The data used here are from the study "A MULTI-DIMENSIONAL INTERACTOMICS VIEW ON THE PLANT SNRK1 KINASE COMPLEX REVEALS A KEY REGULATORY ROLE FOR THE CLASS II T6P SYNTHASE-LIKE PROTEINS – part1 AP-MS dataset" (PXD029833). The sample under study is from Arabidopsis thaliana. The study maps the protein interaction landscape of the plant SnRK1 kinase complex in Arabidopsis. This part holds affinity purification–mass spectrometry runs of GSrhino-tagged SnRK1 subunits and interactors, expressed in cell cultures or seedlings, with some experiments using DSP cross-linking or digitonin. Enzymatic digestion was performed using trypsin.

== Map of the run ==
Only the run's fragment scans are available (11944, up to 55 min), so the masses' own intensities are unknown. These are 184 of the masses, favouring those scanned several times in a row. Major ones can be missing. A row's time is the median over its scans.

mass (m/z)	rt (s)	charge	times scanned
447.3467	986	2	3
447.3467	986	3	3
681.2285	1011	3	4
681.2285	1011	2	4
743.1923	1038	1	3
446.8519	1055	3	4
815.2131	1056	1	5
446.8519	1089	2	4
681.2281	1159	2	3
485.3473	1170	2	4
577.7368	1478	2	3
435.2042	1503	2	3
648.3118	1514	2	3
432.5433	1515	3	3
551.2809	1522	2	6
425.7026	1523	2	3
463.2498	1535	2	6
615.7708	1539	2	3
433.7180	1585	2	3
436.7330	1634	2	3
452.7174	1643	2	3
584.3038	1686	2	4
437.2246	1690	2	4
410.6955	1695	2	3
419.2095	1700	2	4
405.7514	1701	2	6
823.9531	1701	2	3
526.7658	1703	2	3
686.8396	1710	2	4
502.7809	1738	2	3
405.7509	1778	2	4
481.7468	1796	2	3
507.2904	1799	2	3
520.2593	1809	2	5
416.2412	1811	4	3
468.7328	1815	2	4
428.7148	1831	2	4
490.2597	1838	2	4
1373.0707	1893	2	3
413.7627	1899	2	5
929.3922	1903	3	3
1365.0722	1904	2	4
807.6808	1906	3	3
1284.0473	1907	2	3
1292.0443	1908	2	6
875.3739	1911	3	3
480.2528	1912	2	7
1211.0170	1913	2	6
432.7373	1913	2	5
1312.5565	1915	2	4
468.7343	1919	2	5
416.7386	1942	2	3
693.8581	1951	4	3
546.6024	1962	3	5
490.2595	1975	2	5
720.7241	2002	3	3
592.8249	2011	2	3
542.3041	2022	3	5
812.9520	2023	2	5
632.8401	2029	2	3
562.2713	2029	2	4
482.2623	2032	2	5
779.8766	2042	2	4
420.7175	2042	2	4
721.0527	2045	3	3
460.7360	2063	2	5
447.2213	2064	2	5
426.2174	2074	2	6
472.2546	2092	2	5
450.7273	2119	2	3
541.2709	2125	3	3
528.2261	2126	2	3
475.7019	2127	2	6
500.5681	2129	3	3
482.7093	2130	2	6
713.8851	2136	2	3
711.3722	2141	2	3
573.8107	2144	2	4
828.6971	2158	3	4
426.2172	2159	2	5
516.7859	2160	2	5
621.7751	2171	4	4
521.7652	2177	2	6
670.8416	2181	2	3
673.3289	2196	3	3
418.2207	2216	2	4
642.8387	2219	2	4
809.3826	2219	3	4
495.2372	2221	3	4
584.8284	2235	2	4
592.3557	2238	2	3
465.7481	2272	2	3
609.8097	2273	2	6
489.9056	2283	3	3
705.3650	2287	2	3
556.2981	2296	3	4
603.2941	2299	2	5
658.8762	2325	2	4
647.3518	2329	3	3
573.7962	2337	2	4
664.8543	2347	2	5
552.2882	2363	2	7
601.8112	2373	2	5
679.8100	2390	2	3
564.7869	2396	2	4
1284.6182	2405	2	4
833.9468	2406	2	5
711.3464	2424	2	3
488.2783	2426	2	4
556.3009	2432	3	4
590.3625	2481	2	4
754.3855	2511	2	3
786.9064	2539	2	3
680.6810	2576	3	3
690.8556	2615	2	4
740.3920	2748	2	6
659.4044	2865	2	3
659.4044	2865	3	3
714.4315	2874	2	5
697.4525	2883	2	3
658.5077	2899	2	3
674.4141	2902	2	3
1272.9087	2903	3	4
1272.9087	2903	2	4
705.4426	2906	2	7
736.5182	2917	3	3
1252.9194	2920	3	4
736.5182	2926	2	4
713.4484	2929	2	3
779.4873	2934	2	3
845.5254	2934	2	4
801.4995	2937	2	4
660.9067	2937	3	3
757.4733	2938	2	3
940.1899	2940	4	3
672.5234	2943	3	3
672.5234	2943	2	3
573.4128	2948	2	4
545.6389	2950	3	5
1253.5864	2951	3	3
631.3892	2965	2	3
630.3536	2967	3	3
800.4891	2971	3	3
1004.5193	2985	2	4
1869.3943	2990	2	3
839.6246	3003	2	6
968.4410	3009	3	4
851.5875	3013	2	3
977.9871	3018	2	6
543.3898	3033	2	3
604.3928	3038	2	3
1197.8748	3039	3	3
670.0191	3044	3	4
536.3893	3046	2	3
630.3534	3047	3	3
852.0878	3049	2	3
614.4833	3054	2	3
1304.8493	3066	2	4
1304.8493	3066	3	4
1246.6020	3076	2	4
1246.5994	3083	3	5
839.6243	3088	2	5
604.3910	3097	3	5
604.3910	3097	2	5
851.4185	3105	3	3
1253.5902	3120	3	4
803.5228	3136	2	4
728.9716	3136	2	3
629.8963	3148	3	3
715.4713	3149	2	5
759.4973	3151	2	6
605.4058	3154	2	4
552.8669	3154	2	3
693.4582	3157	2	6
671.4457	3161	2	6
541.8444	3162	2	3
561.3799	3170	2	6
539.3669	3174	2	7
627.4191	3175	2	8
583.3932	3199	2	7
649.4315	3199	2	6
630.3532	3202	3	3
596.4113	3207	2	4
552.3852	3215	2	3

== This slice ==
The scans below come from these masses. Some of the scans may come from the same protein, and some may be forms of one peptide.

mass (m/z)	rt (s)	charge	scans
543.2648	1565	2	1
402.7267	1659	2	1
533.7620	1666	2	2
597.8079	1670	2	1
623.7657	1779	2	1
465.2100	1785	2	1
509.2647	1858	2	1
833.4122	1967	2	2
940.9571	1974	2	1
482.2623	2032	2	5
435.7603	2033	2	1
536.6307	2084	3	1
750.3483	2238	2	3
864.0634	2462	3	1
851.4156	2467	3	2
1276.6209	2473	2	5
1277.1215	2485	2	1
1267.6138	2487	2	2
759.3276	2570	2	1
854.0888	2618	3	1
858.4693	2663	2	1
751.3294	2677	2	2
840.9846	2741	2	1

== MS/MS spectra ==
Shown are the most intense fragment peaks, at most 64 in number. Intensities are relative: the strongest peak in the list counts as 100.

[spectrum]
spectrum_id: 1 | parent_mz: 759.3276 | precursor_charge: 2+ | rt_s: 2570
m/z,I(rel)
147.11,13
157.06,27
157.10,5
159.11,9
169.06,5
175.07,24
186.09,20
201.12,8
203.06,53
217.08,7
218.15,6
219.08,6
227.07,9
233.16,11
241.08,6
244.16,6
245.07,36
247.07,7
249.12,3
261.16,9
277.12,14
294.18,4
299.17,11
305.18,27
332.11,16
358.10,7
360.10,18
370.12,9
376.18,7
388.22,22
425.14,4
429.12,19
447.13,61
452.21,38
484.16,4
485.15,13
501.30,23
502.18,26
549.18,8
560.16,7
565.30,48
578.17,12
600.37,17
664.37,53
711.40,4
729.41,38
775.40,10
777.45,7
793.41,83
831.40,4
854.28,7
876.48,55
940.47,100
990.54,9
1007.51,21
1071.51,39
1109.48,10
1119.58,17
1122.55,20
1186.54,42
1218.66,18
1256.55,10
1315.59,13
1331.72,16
Peptide candidates:
1. SDEDMFEVIM(ox)SAK (prob. 99%)
Assigned peaks:
y1 147.11
y2 218.15
y3 305.18
y4 452.21
y5 565.30
y6 664.37
y7 793.41
y8 940.47
y9 1071.51
y10 1186.54
y11 1315.59
b2 203.06
b3 332.11
b4 447.13
b5 578.17
b7 854.28
y2-NH3 201.12
y4-CH4SO 388.22
y5-CH4SO 501.30
y6-CH4SO 600.37
y7-CH4SO 729.41
y7-H2O 775.40
y8-CH4SO 876.48
y9-CH4SO 1007.51
y10-CH4SO 1122.55
b4-H2O 429.12
b5-H2O 560.16
a2 175.07
int DE-CO 217.08
int DM-CO 219.08
int DE-H2O 227.07
int DE 245.07
int DM 247.07
int FE-CO 249.12
int FE 277.12
int DED 360.10
int FEV 376.18

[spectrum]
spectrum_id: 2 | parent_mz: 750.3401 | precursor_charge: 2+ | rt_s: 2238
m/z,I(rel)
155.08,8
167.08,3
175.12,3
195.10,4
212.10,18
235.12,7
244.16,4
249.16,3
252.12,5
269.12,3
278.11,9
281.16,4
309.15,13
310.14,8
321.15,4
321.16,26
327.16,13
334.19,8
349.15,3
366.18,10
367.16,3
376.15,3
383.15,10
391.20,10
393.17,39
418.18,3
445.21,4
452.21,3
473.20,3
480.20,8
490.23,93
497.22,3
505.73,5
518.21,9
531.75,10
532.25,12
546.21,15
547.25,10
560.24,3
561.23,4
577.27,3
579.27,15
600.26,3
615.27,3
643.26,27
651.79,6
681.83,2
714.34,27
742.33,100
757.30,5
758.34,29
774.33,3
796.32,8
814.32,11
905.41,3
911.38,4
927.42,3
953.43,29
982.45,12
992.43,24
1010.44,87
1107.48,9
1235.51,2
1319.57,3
Peptide candidates:
1. VPHGGMYPNGPPNY (prob. 90%)
Assigned peaks:
y3 393.17
y4 490.23
y5 547.25
y7 758.34
b3 334.19
b6 579.27
b7 742.33
b9 953.43
b10 1010.44
b10++ 505.73
y2-H2O 278.11
y3-NH3 376.15
y4-NH3 473.20
b10-H2O 992.43
b10-NH3++ 497.22
a7 714.34
a10 982.45
int GP 155.08
int PN 212.10
int PNG 269.12
int PPN 309.15
int PNGP 366.18
int HGGM 383.15
int PHGGM 480.20
int PNGPPN 577.27
int PHGGMY 643.26

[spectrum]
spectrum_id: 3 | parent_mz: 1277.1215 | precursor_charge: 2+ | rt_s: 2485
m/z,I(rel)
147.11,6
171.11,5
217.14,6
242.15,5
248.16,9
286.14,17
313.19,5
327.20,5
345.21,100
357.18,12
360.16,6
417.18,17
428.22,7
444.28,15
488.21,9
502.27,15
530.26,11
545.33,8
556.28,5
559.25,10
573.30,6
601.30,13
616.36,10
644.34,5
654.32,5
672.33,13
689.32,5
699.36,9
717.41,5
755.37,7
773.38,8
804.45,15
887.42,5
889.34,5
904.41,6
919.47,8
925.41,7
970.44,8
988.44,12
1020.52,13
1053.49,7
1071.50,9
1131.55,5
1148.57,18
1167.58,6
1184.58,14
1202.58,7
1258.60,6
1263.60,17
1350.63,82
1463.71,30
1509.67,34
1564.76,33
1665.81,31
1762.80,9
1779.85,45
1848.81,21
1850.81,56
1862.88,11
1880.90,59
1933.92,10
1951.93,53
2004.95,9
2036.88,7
Peptide candidates:
1. MLDGLAATNTTISDQTDSTATVPTK selected as M+1 (prob. 90%)
Assigned peaks:
y1 147.11
y2 248.16
y3 345.21
y4 444.28
y5 545.33
y6 616.36
y7 717.41
y8 804.45
y9 919.47
y10 1020.52
y11 1148.57
y12 1263.60
y13 1350.63
y14 1463.71
y15 1564.76
y16 1665.81
y17 1779.85
y18 1880.90
y19 1951.93
b3 360.16
b4 417.18
b5 530.26
b6 601.30
b7 672.33
b8 773.38
b9 887.42
y3-H2O 327.20
y11-NH3 1131.55
y18-H2O 1862.88
y19-H2O 1933.92
y20-H2O 2004.95
y24-NH3++ 1202.58
b7-H2O 654.32
b8-H2O 755.37
b11-H2O 1071.50
a2 217.14
a5 502.27
a6 573.30
a7 644.34
int GL 171.11
int GLA 242.15
int LDG 286.14
int DGLA 357.18

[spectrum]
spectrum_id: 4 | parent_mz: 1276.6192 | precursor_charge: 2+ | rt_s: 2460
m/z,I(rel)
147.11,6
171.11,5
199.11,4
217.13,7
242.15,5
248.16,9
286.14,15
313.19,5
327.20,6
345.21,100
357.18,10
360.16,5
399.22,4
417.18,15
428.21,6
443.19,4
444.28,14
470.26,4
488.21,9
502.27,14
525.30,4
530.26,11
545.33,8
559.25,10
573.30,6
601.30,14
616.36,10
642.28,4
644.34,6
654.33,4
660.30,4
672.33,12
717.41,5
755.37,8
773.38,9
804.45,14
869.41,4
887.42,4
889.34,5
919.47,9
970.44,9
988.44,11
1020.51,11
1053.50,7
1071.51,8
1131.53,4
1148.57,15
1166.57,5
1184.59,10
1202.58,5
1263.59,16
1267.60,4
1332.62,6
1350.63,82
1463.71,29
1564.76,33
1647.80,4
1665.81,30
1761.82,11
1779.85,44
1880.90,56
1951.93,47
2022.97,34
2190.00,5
Peptide candidates:
1. MLDGLAATNTTISDQTDSTATVPTK (prob. 99%)
Assigned peaks:
y1 147.11
y2 248.16
y3 345.21
y4 444.28
y5 545.33
y6 616.36
y7 717.41
y8 804.45
y9 919.47
y10 1020.51
y11 1148.57
y12 1263.59
y13 1350.63
y14 1463.71
y15 1564.76
y16 1665.81
y17 1779.85
y18 1880.90
y19 1951.93
y20 2022.97
b3 360.16
b4 417.18
b5 530.26
b6 601.30
b7 672.33
b8 773.38
b9 887.42
y3-H2O 327.20
y13-H2O 1332.62
y16-H2O 1647.80
y17-H2O 1761.82
y24-NH3++ 1202.58
b7-H2O 654.33
b8-H2O 755.37
b9-H2O 869.41
b11-H2O 1071.51
b12-H2O 1184.59
b22-H2O 2190.00
a2 217.13
a5 502.27
a6 573.30
a7 644.34
parent-H2O++ 1267.60
int GL 171.11
int PT 199.11
int GLA 242.15
int LDG 286.14
int DGLA 357.18
int LDGL 399.22

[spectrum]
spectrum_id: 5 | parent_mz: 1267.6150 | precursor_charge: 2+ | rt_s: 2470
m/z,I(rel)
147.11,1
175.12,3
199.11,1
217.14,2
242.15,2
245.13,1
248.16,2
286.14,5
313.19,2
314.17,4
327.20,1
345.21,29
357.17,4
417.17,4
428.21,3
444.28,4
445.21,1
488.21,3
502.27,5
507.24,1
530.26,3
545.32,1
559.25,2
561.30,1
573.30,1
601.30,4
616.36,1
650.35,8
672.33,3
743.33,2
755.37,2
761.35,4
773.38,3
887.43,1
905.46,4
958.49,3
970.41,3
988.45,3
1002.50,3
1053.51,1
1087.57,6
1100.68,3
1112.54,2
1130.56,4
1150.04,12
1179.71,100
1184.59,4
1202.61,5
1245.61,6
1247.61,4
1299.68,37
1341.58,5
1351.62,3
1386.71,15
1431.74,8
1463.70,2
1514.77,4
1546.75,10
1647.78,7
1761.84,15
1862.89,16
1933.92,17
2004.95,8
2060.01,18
Against scan 4, the neutral mass is about 18.01 Da lighter. Recurring here: scan 4's b8, b9, y1, y2, y3, y4, y5 and y6. Moved by the same mass: that scan's y10 to 1002.50, y11 to 1130.56, y12 to 1245.61, y15 to 1546.75, y16 to 1647.78.
Peptide candidates:
1. MLDGLAATNTTISDQTD(-h2o)STATVPTK (prob. 55%)
2. MLDGLAATNTTISDQT(-h2o)DSTATVPTK (prob. 15%)
3. MLDGLAATNTTISDQTDST(-h2o)ATVPTK (prob. 10%)
Assigned peaks (top candidate):
y1 147.11
y2 248.16
y3 345.21
y4 444.28
y5 545.32
y6 616.36
y10 1002.50
y11 1130.56
y12 1245.61
y15 1546.75
y16 1647.78
y17 1761.84
y18 1862.89
y19 1933.92
y20 2004.95
b2 245.13
b4 417.17
b5 530.26
b6 601.30
b7 672.33
b8 773.38
b9 887.43
b12 1202.61
y3-H2O 327.20
y11-H2O 1112.54
b8-H2O 755.37
b12-H2O 1184.59
a2 217.14
a5 502.27
a6 573.30
int GLA 242.15
int LDG 286.14
int DGLA 357.17

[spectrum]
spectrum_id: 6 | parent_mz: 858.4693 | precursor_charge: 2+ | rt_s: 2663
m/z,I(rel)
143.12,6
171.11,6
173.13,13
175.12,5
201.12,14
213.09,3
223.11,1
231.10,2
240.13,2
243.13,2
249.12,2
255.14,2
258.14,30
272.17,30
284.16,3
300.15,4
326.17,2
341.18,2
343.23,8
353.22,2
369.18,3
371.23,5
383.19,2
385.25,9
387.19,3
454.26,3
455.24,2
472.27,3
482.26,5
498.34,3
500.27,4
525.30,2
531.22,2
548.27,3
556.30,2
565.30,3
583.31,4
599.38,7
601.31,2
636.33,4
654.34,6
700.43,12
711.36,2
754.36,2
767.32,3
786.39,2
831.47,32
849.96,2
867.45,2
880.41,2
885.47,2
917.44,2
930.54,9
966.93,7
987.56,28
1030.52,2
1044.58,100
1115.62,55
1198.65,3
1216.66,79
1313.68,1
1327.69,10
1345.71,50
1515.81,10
Peptide candidates:
1. SLGLETAGGVMTTLIPR (prob. 99%)
Assigned peaks:
y1 175.12
y2 272.17
y3 385.25
y4 498.34
y5 599.38
y6 700.43
y7 831.47
y8 930.54
y9 987.56
y10 1044.58
y11 1115.62
y12 1216.66
y13 1345.71
y15 1515.81
b2 201.12
b3 258.14
b4 371.23
b5 500.27
b6 601.31
b9 786.39
b10 885.47
y2-NH3 255.14
y12-H2O 1198.65
y13-H2O 1327.69
b3-H2O 240.13
b4-H2O 353.22
b5-H2O 482.26
b6-H2O 583.31
b7-H2O 654.34
b8-H2O 711.36
b10-H2O 867.45
a2 173.13
a4 343.23
a5 472.27
parent-NH3++ 849.96
int LG-CO 143.12
int LG 171.11
int LE 243.13
int GLE 300.15

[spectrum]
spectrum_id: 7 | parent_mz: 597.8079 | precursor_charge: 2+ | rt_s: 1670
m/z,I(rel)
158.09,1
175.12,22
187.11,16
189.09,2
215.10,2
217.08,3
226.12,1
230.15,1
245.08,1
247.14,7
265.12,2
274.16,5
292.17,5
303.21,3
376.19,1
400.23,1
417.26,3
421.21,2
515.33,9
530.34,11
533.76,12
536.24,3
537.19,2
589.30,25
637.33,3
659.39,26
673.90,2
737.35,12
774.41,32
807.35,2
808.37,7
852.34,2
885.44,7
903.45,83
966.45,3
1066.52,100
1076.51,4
Peptide candidates:
1. KYEDEINKR (prob. 99%)
Assigned peaks:
y1 175.12
y2 303.21
y3 417.26
y4 530.34
y5 659.39
y6 774.41
y7 903.45
y8 1066.52
y8++ 533.76
b2 292.17
b3 421.21
b4 536.24
y1-NH3 158.09
y3-NH3 400.23
y7-H2O 885.44
b2-H2O 274.16
parent-NH3++ 589.30
int ED-CO 217.08
int ED 245.08

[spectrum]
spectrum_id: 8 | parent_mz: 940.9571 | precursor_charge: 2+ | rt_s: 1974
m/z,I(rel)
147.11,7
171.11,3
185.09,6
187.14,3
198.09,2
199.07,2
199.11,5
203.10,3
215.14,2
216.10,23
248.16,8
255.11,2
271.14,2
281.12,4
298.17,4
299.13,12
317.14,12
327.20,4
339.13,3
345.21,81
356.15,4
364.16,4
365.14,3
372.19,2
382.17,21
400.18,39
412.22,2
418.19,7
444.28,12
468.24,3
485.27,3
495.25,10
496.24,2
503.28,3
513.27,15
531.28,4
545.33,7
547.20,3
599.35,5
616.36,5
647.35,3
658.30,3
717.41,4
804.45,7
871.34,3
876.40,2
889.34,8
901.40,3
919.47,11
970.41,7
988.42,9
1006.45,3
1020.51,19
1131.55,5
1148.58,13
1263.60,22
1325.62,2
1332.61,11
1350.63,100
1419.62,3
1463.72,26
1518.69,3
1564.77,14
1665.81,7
Relative to scan 4, the neutral mass is about 671.32 Da lighter. Shared peaks include that scan's y9, y10, y11, y12, y13, y14, y15 and y16. Moved by the same mass: scan 4's b9 to 216.10 (b2 here).
Peptide candidates:
1. TNTTISDQTDSTATVPTK (prob. 99%)
Assigned peaks:
y1 147.11
y2 248.16
y3 345.21
y4 444.28
y5 545.33
y6 616.36
y7 717.41
y8 804.45
y9 919.47
y10 1020.51
y11 1148.58
y12 1263.60
y13 1350.63
y14 1463.72
y15 1564.77
y16 1665.81
b2 216.10
b3 317.14
b4 418.19
b5 531.28
y3-H2O 327.20
y11-NH3 1131.55
y13-H2O 1332.61
b2-H2O 198.09
b2-NH3 199.07
b3-H2O 299.13
b4-H2O 400.18
b5-H2O 513.27
b14-H2O 1419.62
b15-H2O 1518.69
a5 503.28
int PT-CO 171.11
int TT-H2O 185.09
int TI-CO 187.14
int PT 199.11
int TT 203.10
int TI 215.14
int TVP 298.17

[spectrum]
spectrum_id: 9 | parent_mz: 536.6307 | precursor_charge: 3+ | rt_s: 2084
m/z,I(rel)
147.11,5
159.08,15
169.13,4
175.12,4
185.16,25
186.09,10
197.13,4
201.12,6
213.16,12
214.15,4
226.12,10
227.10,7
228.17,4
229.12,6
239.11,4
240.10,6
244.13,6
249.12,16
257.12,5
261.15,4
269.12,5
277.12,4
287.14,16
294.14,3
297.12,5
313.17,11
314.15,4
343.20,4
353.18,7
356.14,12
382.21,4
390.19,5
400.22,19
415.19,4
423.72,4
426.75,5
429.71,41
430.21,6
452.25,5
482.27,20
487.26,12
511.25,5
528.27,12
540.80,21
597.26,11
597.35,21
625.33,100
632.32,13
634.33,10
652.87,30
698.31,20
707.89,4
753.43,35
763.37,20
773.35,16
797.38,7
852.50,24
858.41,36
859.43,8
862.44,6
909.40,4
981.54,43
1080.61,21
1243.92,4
Peptide candidates:
1. TGQQLVEVKPQGVN(-nh3)K (prob. 75%)
Assigned peaks:
y1 147.11
y2 244.13
y3 343.20
y4 400.22
y6 625.33
y6++ 313.17
y7 753.43
y8 852.50
y8++ 426.75
y9 981.54
y11++ 597.35
b2 159.08
b3 287.14
b4 415.19
b5 528.27
b10 1080.61
b10++ 540.80
y2-H2O 226.12
y2-NH3 227.10
y4-H2O 382.21
y9-H2O++ 482.27
y12-NH3++ 652.87
b3-H2O 269.12
b5-NH3 511.25
int LV-CO 185.16
int GQ 186.09
int VE-CO 201.12
int LV 213.16
int VK 228.17
int VE 229.12
int QQ 257.12
int GQQ 314.15

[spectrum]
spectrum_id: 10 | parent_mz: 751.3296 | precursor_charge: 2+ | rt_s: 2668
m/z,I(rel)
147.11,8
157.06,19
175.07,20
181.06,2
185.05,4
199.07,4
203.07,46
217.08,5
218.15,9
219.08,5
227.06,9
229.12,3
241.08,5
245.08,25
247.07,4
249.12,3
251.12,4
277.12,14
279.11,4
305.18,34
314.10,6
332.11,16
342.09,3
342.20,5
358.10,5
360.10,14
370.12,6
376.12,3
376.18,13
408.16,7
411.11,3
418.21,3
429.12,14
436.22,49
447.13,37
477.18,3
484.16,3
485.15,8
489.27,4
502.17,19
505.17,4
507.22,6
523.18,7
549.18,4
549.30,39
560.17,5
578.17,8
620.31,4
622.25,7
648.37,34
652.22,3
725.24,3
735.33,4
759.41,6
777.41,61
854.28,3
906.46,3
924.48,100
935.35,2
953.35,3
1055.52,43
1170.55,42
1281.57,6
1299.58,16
Compared with scan 1, the neutral mass is about 16.00 Da lighter. Shared peaks include scan 1's b2, b3, b4, b5, b7, y1, y2 and y3. Shifted by that mass: scan 1's y4 to 436.22, y5 to 549.30, y6 to 648.37, y7 to 777.41, y8 to 924.48.
Peptide candidates:
1. SDEDMFEVIMSAK (prob. 99%)
Assigned peaks:
y1 147.11
y2 218.15
y3 305.18
y4 436.22
y5 549.30
y6 648.37
y7 777.41
y8 924.48
y9 1055.52
y10 1170.55
y11 1299.58
b2 203.07
b3 332.11
b4 447.13
b5 578.17
b6 725.24
b7 854.28
b8 953.35
y4-H2O 418.21
y7-H2O 759.41
y8-H2O 906.46
y11-H2O 1281.57
b2-H2O 185.05
b3-H2O 314.10
b4-H2O 429.12
b5-H2O 560.17
b8-H2O 935.35
a2 175.07
int DE-CO 217.08
int MS 219.08
int DE-H2O 227.06
int EV 229.12
int DE 245.08
int DM 247.07
int FE-CO 249.12
int MF-CO 251.12
int FE 277.12
int MF 279.11
int DED-H2O 342.09
int EVI 342.20
int EDM-H2O 358.10
int DED 360.10
int EDM 376.12
int FEV 376.18
int MFE 408.16
int FEVI 489.27
int MFEV 507.22
int EDMF 523.18

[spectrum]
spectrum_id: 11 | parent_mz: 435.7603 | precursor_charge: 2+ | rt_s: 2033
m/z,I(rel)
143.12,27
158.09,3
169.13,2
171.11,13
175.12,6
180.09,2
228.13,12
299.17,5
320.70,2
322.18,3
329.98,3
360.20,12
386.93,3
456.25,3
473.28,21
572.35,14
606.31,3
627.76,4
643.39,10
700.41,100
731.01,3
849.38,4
Peptide candidates:
1. AVGAVLGQR (prob. 99%)
Assigned peaks:
y1 175.12
y3 360.20
y4 473.28
y5 572.35
y6 643.39
y7 700.41
b2 171.11
b3 228.13
b4 299.17
y1-NH3 158.09
y4-NH3 456.25
a2 143.12

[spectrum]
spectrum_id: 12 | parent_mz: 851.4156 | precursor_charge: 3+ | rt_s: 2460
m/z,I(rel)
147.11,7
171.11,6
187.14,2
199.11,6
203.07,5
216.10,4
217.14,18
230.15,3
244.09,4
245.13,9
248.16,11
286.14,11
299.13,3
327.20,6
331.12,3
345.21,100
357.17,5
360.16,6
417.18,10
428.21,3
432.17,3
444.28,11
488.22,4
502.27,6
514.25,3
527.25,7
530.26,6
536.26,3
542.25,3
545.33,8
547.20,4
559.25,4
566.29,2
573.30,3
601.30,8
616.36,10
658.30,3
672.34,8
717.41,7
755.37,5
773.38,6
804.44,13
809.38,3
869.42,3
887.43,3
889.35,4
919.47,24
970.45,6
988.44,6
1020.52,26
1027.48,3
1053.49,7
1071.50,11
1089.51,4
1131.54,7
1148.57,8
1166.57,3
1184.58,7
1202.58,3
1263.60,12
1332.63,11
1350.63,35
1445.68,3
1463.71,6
The same neutral mass as scan 4, at another charge and at about the same time. Recurring here: that scan's y7, y8, y9, y10, y11, y12, y13 and y14.
Peptide candidates:
1. MLDGLAATNTTISDQTDSTATVPTK (prob. 99%)
Assigned peaks:
y1 147.11
y2 248.16
y3 345.21
y4 444.28
y5 545.33
y6 616.36
y7 717.41
y8 804.44
y9 919.47
y10 1020.52
y11 1148.57
y12 1263.60
y13 1350.63
y14 1463.71
b2 245.13
b3 360.16
b4 417.18
b5 530.26
b6 601.30
b7 672.34
b8 773.38
b9 887.43
y2-H2O 230.15
y3-H2O 327.20
y11-NH3 1131.54
y13-H2O 1332.63
y24-NH3++ 1202.58
b8-H2O 755.37
b9-H2O 869.42
b11-H2O 1071.50
b12-H2O 1184.58
a2 217.14
a5 502.27
a6 573.30
int GL 171.11
int PT 199.11
int SD 203.07
int TN 216.10
int DQ 244.09
int LDG 286.14
int SDQ 331.12
int DGLA 357.17
int SDQT 432.17

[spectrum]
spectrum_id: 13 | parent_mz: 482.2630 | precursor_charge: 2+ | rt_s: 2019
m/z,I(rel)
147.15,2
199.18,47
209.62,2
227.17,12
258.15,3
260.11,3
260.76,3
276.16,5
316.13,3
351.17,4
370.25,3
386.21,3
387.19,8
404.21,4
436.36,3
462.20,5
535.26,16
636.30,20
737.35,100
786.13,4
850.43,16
Peptide candidates:
1. LLTTMQEK (prob. 99%)
Assigned peaks:
y2 276.16
y3 404.21
y4 535.26
y5 636.30
y6 737.35
y7 850.43
b2 227.17
y2-H2O 258.15
y3-H2O 386.21
y3-NH3 387.19
a2 199.18
int MQ 260.11
int TTMQ 462.20

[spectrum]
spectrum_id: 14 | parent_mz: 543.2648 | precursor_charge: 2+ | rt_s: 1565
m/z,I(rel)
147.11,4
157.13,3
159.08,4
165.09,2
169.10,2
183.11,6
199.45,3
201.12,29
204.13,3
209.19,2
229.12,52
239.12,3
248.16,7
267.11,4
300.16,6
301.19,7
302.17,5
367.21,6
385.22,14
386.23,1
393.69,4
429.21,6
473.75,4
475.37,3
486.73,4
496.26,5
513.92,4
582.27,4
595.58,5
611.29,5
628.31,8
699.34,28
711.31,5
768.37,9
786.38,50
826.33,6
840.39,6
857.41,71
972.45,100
Peptide candidates:
1. IDASANEHTK (prob. 99%)
Assigned peaks:
y1 147.11
y2 248.16
y3 385.22
y5 628.31
y6 699.34
y7 786.38
y7++ 393.69
y8 857.41
y8++ 429.21
y9 972.45
y9++ 486.73
b2 229.12
b3 300.16
y3-H2O 367.21
y4-H2O 496.26
y5-NH3 611.29
y7-H2O 768.37
y8-NH3 840.39
a2 201.12
int AS 159.08
int HT 239.12
int EH 267.11

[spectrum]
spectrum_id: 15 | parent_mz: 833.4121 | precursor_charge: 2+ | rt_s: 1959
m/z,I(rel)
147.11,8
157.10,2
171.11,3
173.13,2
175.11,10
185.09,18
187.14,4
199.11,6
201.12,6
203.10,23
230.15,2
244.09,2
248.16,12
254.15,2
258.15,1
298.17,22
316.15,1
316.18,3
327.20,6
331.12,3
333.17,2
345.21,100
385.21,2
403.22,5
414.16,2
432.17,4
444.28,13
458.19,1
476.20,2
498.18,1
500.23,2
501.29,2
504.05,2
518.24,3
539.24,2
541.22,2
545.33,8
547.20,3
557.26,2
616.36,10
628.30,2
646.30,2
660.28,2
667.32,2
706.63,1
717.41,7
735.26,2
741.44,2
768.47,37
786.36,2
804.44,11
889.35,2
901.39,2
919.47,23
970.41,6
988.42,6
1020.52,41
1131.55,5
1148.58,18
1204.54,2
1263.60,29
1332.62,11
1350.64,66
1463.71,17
Against scan 8, the neutral mass is about 215.09 Da lighter. Shared peaks include that scan's y7, y8, y9, y10, y11, y12, y13 and y14. Shifted by that mass: scan 8's b4 to 203.10 (b2 here), b5 to 316.18 (b3 here).
Peptide candidates:
1. TTISDQTDSTATVPTK (prob. 99%)
Assigned peaks:
y1 147.11
y2 248.16
y3 345.21
y4 444.28
y5 545.33
y6 616.36
y7 717.41
y8 804.44
y9 919.47
y10 1020.52
y11 1148.58
y12 1263.60
y13 1350.64
y14 1463.71
b2 203.10
b3 316.18
b4 403.22
b5 518.24
b6 646.30
y2-H2O 230.15
y3-H2O 327.20
y11-NH3 1131.55
y13-H2O 1332.62
b2-H2O 185.09
b3-H2O 298.17
b4-H2O 385.21
b5-H2O 500.23
b6-H2O 628.30
a2 175.11
int PT-CO 171.11
int IS-CO 173.13
int PT 199.11
int IS 201.12
int DQ 244.09
int ISD 316.15
int SDQ 331.12
int SDQT 432.17

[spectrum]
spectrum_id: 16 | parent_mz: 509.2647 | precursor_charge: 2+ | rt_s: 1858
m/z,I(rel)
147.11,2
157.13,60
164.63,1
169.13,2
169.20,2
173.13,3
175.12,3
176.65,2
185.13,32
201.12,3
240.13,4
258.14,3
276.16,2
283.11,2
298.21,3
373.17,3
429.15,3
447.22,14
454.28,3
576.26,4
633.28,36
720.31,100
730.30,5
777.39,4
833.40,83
Peptide candidates:
1. AILSGEGNEK (prob. 99%)
Assigned peaks:
y1 147.11
y2 276.16
y4 447.22
y5 576.26
y6 633.28
y7 720.31
y8 833.40
b2 185.13
b3 298.21
y2-H2O 258.14
y3-NH3 373.17
a2 157.13
int LS-CO 173.13
int LS 201.12

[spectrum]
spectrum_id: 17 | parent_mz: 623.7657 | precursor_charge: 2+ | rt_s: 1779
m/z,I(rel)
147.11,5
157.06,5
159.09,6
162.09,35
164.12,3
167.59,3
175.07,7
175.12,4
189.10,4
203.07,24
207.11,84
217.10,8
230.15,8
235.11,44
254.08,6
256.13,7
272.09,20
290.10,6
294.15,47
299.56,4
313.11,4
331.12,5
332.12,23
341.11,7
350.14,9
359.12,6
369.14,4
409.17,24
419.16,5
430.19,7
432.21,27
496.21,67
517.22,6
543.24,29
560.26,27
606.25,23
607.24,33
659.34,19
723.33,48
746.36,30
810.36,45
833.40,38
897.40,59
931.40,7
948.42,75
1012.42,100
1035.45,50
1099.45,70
Peptide candidates:
1. FSDSSVQSDM(ox)K (prob. 99%)
Assigned peaks:
y1 147.11
y2 294.15
y3 409.17
y4 496.21
y6 723.33
y7 810.36
y8 897.40
y9 1012.42
y10 1099.45
b2 235.11
b3 350.14
y2-CH4SO 230.15
y4-CH4SO 432.21
y5-CH4SO 560.26
y5-H2O 606.25
y5-NH3 607.24
y6-CH4SO 659.34
y7-CH4SO 746.36
y8-CH4SO 833.40
y9-CH4SO 948.42
y10-CH4SO 1035.45
b2-H2O 217.10
b3-H2O 332.12
b4-H2O 419.16
a2 207.11
int SS-H2O 157.06
int SS 175.07
int SD 203.07
int SDS-H2O 272.09
int SDS 290.10
int QSD-H2O 313.11
int QSD 331.12
int VQSD 430.19

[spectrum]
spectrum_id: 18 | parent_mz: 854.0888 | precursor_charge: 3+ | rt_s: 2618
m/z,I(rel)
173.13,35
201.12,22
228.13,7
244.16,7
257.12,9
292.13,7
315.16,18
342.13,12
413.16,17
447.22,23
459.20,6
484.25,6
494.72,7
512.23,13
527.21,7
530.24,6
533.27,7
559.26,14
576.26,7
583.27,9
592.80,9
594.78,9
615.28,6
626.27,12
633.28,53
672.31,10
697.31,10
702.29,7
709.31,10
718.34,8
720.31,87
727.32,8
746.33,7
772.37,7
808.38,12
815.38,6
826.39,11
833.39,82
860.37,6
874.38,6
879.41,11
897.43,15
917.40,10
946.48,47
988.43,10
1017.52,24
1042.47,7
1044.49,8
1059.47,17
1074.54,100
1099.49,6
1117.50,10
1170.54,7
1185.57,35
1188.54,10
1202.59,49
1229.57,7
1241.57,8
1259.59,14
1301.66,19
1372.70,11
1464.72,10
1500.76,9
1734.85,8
Relative to scan 16, this peptide measures about 1542.73 Da heavier. Shared peaks include that scan's y4, y5, y6, y7 and y8.
Peptide candidates:
1. SINPDEAVAYGAAVQGAILSGEGNEK (prob. 99%)
Assigned peaks:
y4 447.22
y5 576.26
y6 633.28
y7 720.31
y8 833.39
y9 946.48
y10 1017.52
y11 1074.54
y12 1202.59
y13 1301.66
y14 1372.70
y16 1500.76
y18 1734.85
b2 201.12
b3 315.16
b7 727.32
b8 826.39
b9 897.43
b11 1117.50
b12 1188.54
b13 1259.59
y7-H2O 702.29
y8-H2O 815.38
y12-NH3 1185.57
y12-H2O++ 592.80
b7-H2O 709.31
b8-H2O 808.38
b9-H2O 879.41
b10-H2O 1042.47
b11-H2O 1099.49
b12-H2O 1170.54
b13-H2O 1241.57
a2 173.13
int IN 228.13
int QGA 257.12
int AYG 292.13
int PDE 342.13
int PDEA 413.16
int PDEAV 512.23
int PDEAVA 583.27

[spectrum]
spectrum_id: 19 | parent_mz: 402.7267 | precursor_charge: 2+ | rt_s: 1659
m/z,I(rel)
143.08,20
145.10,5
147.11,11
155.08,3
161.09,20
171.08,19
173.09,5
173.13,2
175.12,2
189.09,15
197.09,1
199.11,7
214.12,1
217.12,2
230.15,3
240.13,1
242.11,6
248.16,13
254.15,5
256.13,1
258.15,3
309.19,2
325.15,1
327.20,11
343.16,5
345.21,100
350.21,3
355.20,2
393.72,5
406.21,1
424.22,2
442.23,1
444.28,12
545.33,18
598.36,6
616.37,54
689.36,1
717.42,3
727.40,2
Compared with scan 15, this peptide measures about 861.37 Da lighter. Shared peaks include that scan's y1, y2, y3, y4, y5, y6 and y7.
Peptide candidates:
1. STATVPTK (prob. 99%)
Assigned peaks:
y1 147.11
y2 248.16
y3 345.21
y4 444.28
y5 545.33
y6 616.37
y7 717.42
b2 189.09
y2-H2O 230.15
y3-H2O 327.20
y6-H2O 598.36
y7-H2O++ 350.21
b2-H2O 171.08
b3-H2O 242.11
b4-H2O 343.16
b5-H2O 442.23
a2 161.09
parent-H2O++ 393.72
int TA-CO 145.10
int TA-H2O 155.08
int TA 173.09
int PT 199.11

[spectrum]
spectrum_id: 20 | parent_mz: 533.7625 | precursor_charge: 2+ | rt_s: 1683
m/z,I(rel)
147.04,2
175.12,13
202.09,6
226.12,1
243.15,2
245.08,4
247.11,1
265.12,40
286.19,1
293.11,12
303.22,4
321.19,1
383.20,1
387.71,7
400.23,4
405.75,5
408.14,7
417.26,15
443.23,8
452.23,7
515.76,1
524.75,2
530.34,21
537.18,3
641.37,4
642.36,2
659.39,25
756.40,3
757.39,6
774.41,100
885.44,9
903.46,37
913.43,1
Compared with scan 7, the neutral mass is about 128.09 Da lighter. The peaks in common include scan 7's y1, y2, y3, y4, y5, y6 and y7. Shifted by that mass: that scan's b3 to 293.11 (b2 here), b4 to 408.14 (b3 here).
Peptide candidates:
1. YEDEINKR (prob. 99%)
Assigned peaks:
y1 175.12
y2 303.22
y3 417.26
y4 530.34
y5 659.39
y6 774.41
y6++ 387.71
y7 903.46
y7++ 452.23
b2 293.11
b3 408.14
b4 537.18
y2-NH3 286.19
y3-NH3 400.23
y5-H2O 641.37
y5-NH3 642.36
y5-H2O++ 321.19
y6-H2O 756.40
y6-NH3 757.39
y7-H2O 885.44
y7-H2O++ 443.23
a2 265.12
parent-H2O++ 524.75
int NK 243.15
int ED 245.08

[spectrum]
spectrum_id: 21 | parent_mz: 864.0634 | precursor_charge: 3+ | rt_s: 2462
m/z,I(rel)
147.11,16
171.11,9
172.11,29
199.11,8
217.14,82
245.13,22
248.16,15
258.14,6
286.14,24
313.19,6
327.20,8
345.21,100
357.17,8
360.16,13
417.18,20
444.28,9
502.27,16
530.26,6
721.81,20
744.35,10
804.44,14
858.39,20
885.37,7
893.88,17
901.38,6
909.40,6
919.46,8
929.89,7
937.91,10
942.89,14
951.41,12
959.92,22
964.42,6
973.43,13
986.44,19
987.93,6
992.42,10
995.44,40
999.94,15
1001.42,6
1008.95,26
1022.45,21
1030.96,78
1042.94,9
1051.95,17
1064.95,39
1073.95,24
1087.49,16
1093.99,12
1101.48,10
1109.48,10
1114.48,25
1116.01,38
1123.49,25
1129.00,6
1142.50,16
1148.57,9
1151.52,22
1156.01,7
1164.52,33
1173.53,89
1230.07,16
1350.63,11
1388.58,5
Compared with scan 12, the neutral mass is about 37.94 Da heavier. Recurring here: that scan's b5, y1, y2, y3, y4, y8, y9 and y11. Moved by the same mass: scan 12's y13 to 1388.58.
Peptide candidates:
1. MLDGLAATNTTISDQTDSTATVPTK plus a calcium ion in place of two protons (+37.947 Da), site not determined (prob. 90%)
Assigned peaks:
y1 147.11
y2 248.16
y3 345.21
y4 444.28
y8 804.44
y9 919.46
y11 1148.57
y13 1388.58
y17++ 909.40
y18++ 959.92
y19++ 995.44
y20++ 1030.96
y22++ 1116.01
y22+++ 744.35
y23++ 1173.53
y24++ 1230.07
b2 245.13
b3 360.16
b4 417.18
b5 530.26
y3-H2O 327.20
y18-NH3++ 951.41
y19-H2O++ 986.44
y20-NH3++ 1022.45
y23-H2O++ 1164.52
a2 217.14
a5 502.27
parent-NH3+++ 858.39
int GL 171.11
int PT 199.11
int LDG 286.14
int DGLA 357.17

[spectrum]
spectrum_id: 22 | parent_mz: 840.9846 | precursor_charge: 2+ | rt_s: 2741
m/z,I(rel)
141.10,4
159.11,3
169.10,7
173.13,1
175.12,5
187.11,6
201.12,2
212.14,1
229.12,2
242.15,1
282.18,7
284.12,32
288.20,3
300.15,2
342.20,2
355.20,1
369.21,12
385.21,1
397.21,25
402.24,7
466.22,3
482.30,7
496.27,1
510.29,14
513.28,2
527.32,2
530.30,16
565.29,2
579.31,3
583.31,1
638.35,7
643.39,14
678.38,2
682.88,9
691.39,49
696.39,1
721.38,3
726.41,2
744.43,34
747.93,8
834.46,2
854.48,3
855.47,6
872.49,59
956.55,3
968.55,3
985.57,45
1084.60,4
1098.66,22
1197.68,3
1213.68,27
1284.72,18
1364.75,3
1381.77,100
Peptide candidates:
1. VSIPADLLQTIQNIR (prob. 99%)
Assigned peaks:
y1 175.12
y2 288.20
y3 402.24
y4 530.30
y5 643.39
y6 744.43
y7 872.49
y8 985.57
y9 1098.66
y10 1213.68
y11 1284.72
y12 1381.77
y12++ 691.39
y13++ 747.93
b2 187.11
b6 583.31
b7 696.39
y3-NH3 385.21
y4-NH3 513.28
y7-H2O 854.48
y7-NH3 855.47
y8-NH3 968.55
y12-NH3 1364.75
y12-NH3++ 682.88
b2-H2O 169.10
b3-H2O 282.18
b6-H2O 565.29
b7-H2O 678.38
a2 159.11
int SI-CO 173.13
int SI 201.12
int DL 229.12
int LQ 242.15
int PAD 284.12
int ADL 300.15
int DLL 342.20
int SIPA 369.21
int IPAD 397.21
int PADLL 510.29
int PADLLQ 638.35

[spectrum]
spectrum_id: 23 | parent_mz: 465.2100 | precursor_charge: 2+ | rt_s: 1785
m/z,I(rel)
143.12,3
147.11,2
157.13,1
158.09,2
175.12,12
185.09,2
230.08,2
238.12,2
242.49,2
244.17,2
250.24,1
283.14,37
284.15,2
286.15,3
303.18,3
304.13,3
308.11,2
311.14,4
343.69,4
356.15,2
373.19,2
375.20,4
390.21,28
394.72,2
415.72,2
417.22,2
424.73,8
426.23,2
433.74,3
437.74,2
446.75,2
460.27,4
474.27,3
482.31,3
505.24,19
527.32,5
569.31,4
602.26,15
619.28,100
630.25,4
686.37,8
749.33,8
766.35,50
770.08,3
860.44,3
Peptide candidates:
1. YFNDSQR (prob. 99%)
Assigned peaks:
y1 175.12
y2 303.18
y3 390.21
y4 505.24
y5 619.28
y6 766.35
b2 311.14
y1-NH3 158.09
y2-NH3 286.15
y5-NH3 602.26
y6-NH3 749.33
a2 283.14
int ND 230.08

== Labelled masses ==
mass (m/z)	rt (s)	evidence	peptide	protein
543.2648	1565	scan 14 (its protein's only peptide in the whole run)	IDASANEHTK	PDIL1-5 (rests on one peptide)
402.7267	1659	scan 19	STATVPTK	TPS5
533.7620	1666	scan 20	YEDEINKR	KRT1 of Homo sapiens (or a close relative), a contaminant
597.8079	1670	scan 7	KYEDEINKR	KRT1 of Homo sapiens (or a close relative), a contaminant
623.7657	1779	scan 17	FSDSSVQSDM(ox)K	HSP70-1
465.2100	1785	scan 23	YFNDSQR	HSP70-1 (or a close relative)
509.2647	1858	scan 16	AILSGEGNEK	HSP70-1 (or a close relative)
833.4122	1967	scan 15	TTISDQTDSTATVPTK	TPS5
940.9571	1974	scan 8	TNTTISDQTDSTATVPTK	TPS5
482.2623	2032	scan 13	LLTTMQEK	TPS5
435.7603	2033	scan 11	AVGAVLGQR	Signal recognition particle subunit SRP68 (A0A654GEA1)
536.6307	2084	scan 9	TGQQLVEVKPQGVN(-nh3)K (uncertain)	TPS5, if the peptide is right
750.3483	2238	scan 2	VPHGGMYPNGPPNY	UBA2C
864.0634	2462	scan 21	MLDGLAATNTTISDQTDSTATVPTK + a calcium ion in place of two protons (+37.947 Da) (site open)	TPS5
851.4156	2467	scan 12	MLDGLAATNTTISDQTDSTATVPTK	TPS5
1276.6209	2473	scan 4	MLDGLAATNTTISDQTDSTATVPTK	TPS5
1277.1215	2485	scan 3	MLDGLAATNTTISDQTDSTATVPTK selected as M+1	TPS5
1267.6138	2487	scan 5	MLDGLAATNTTISDQTD(-h2o)STATVPTK (uncertain)	TPS5, if the peptide is right
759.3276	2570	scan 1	SDEDMFEVIM(ox)SAK	TPS5
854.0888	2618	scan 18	SINPDEAVAYGAAVQGAILSGEGNEK	HSP70-1
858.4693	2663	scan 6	SLGLETAGGVMTTLIPR	HSP70-1
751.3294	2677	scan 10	SDEDMFEVIMSAK	TPS5
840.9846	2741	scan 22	VSIPADLLQTIQNIR	GIP1

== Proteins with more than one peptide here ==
- Scans 1, 3, 4, 8, 10, 12, 13, 15, 19 and 21: 6 peptides of Alpha,alpha-trehalose-phosphate synthase [UDP-forming] 5 (TPS5, O23617). These scans cover residues 765-772, 787-799 and 835-859 of its 862 residues. Scans 5 and 9 may belong here too.
- Scans 6, 16, 17, 18 and 23: 5 peptides of Heat shock 70 kDa protein 1 (HSP70-1, P22953). These scans cover residues 81-91, 153-159, 368-393 and 406-422 of its 651 residues. 2 of the peptides could also come from a close relative.
- Scans 7 and 20: 2 peptides of Keratin, type II cytoskeletal 1 (KRT1, P04264, Homo sapiens), a common contaminant. These scans cover residues 269-277 of its 644 residues.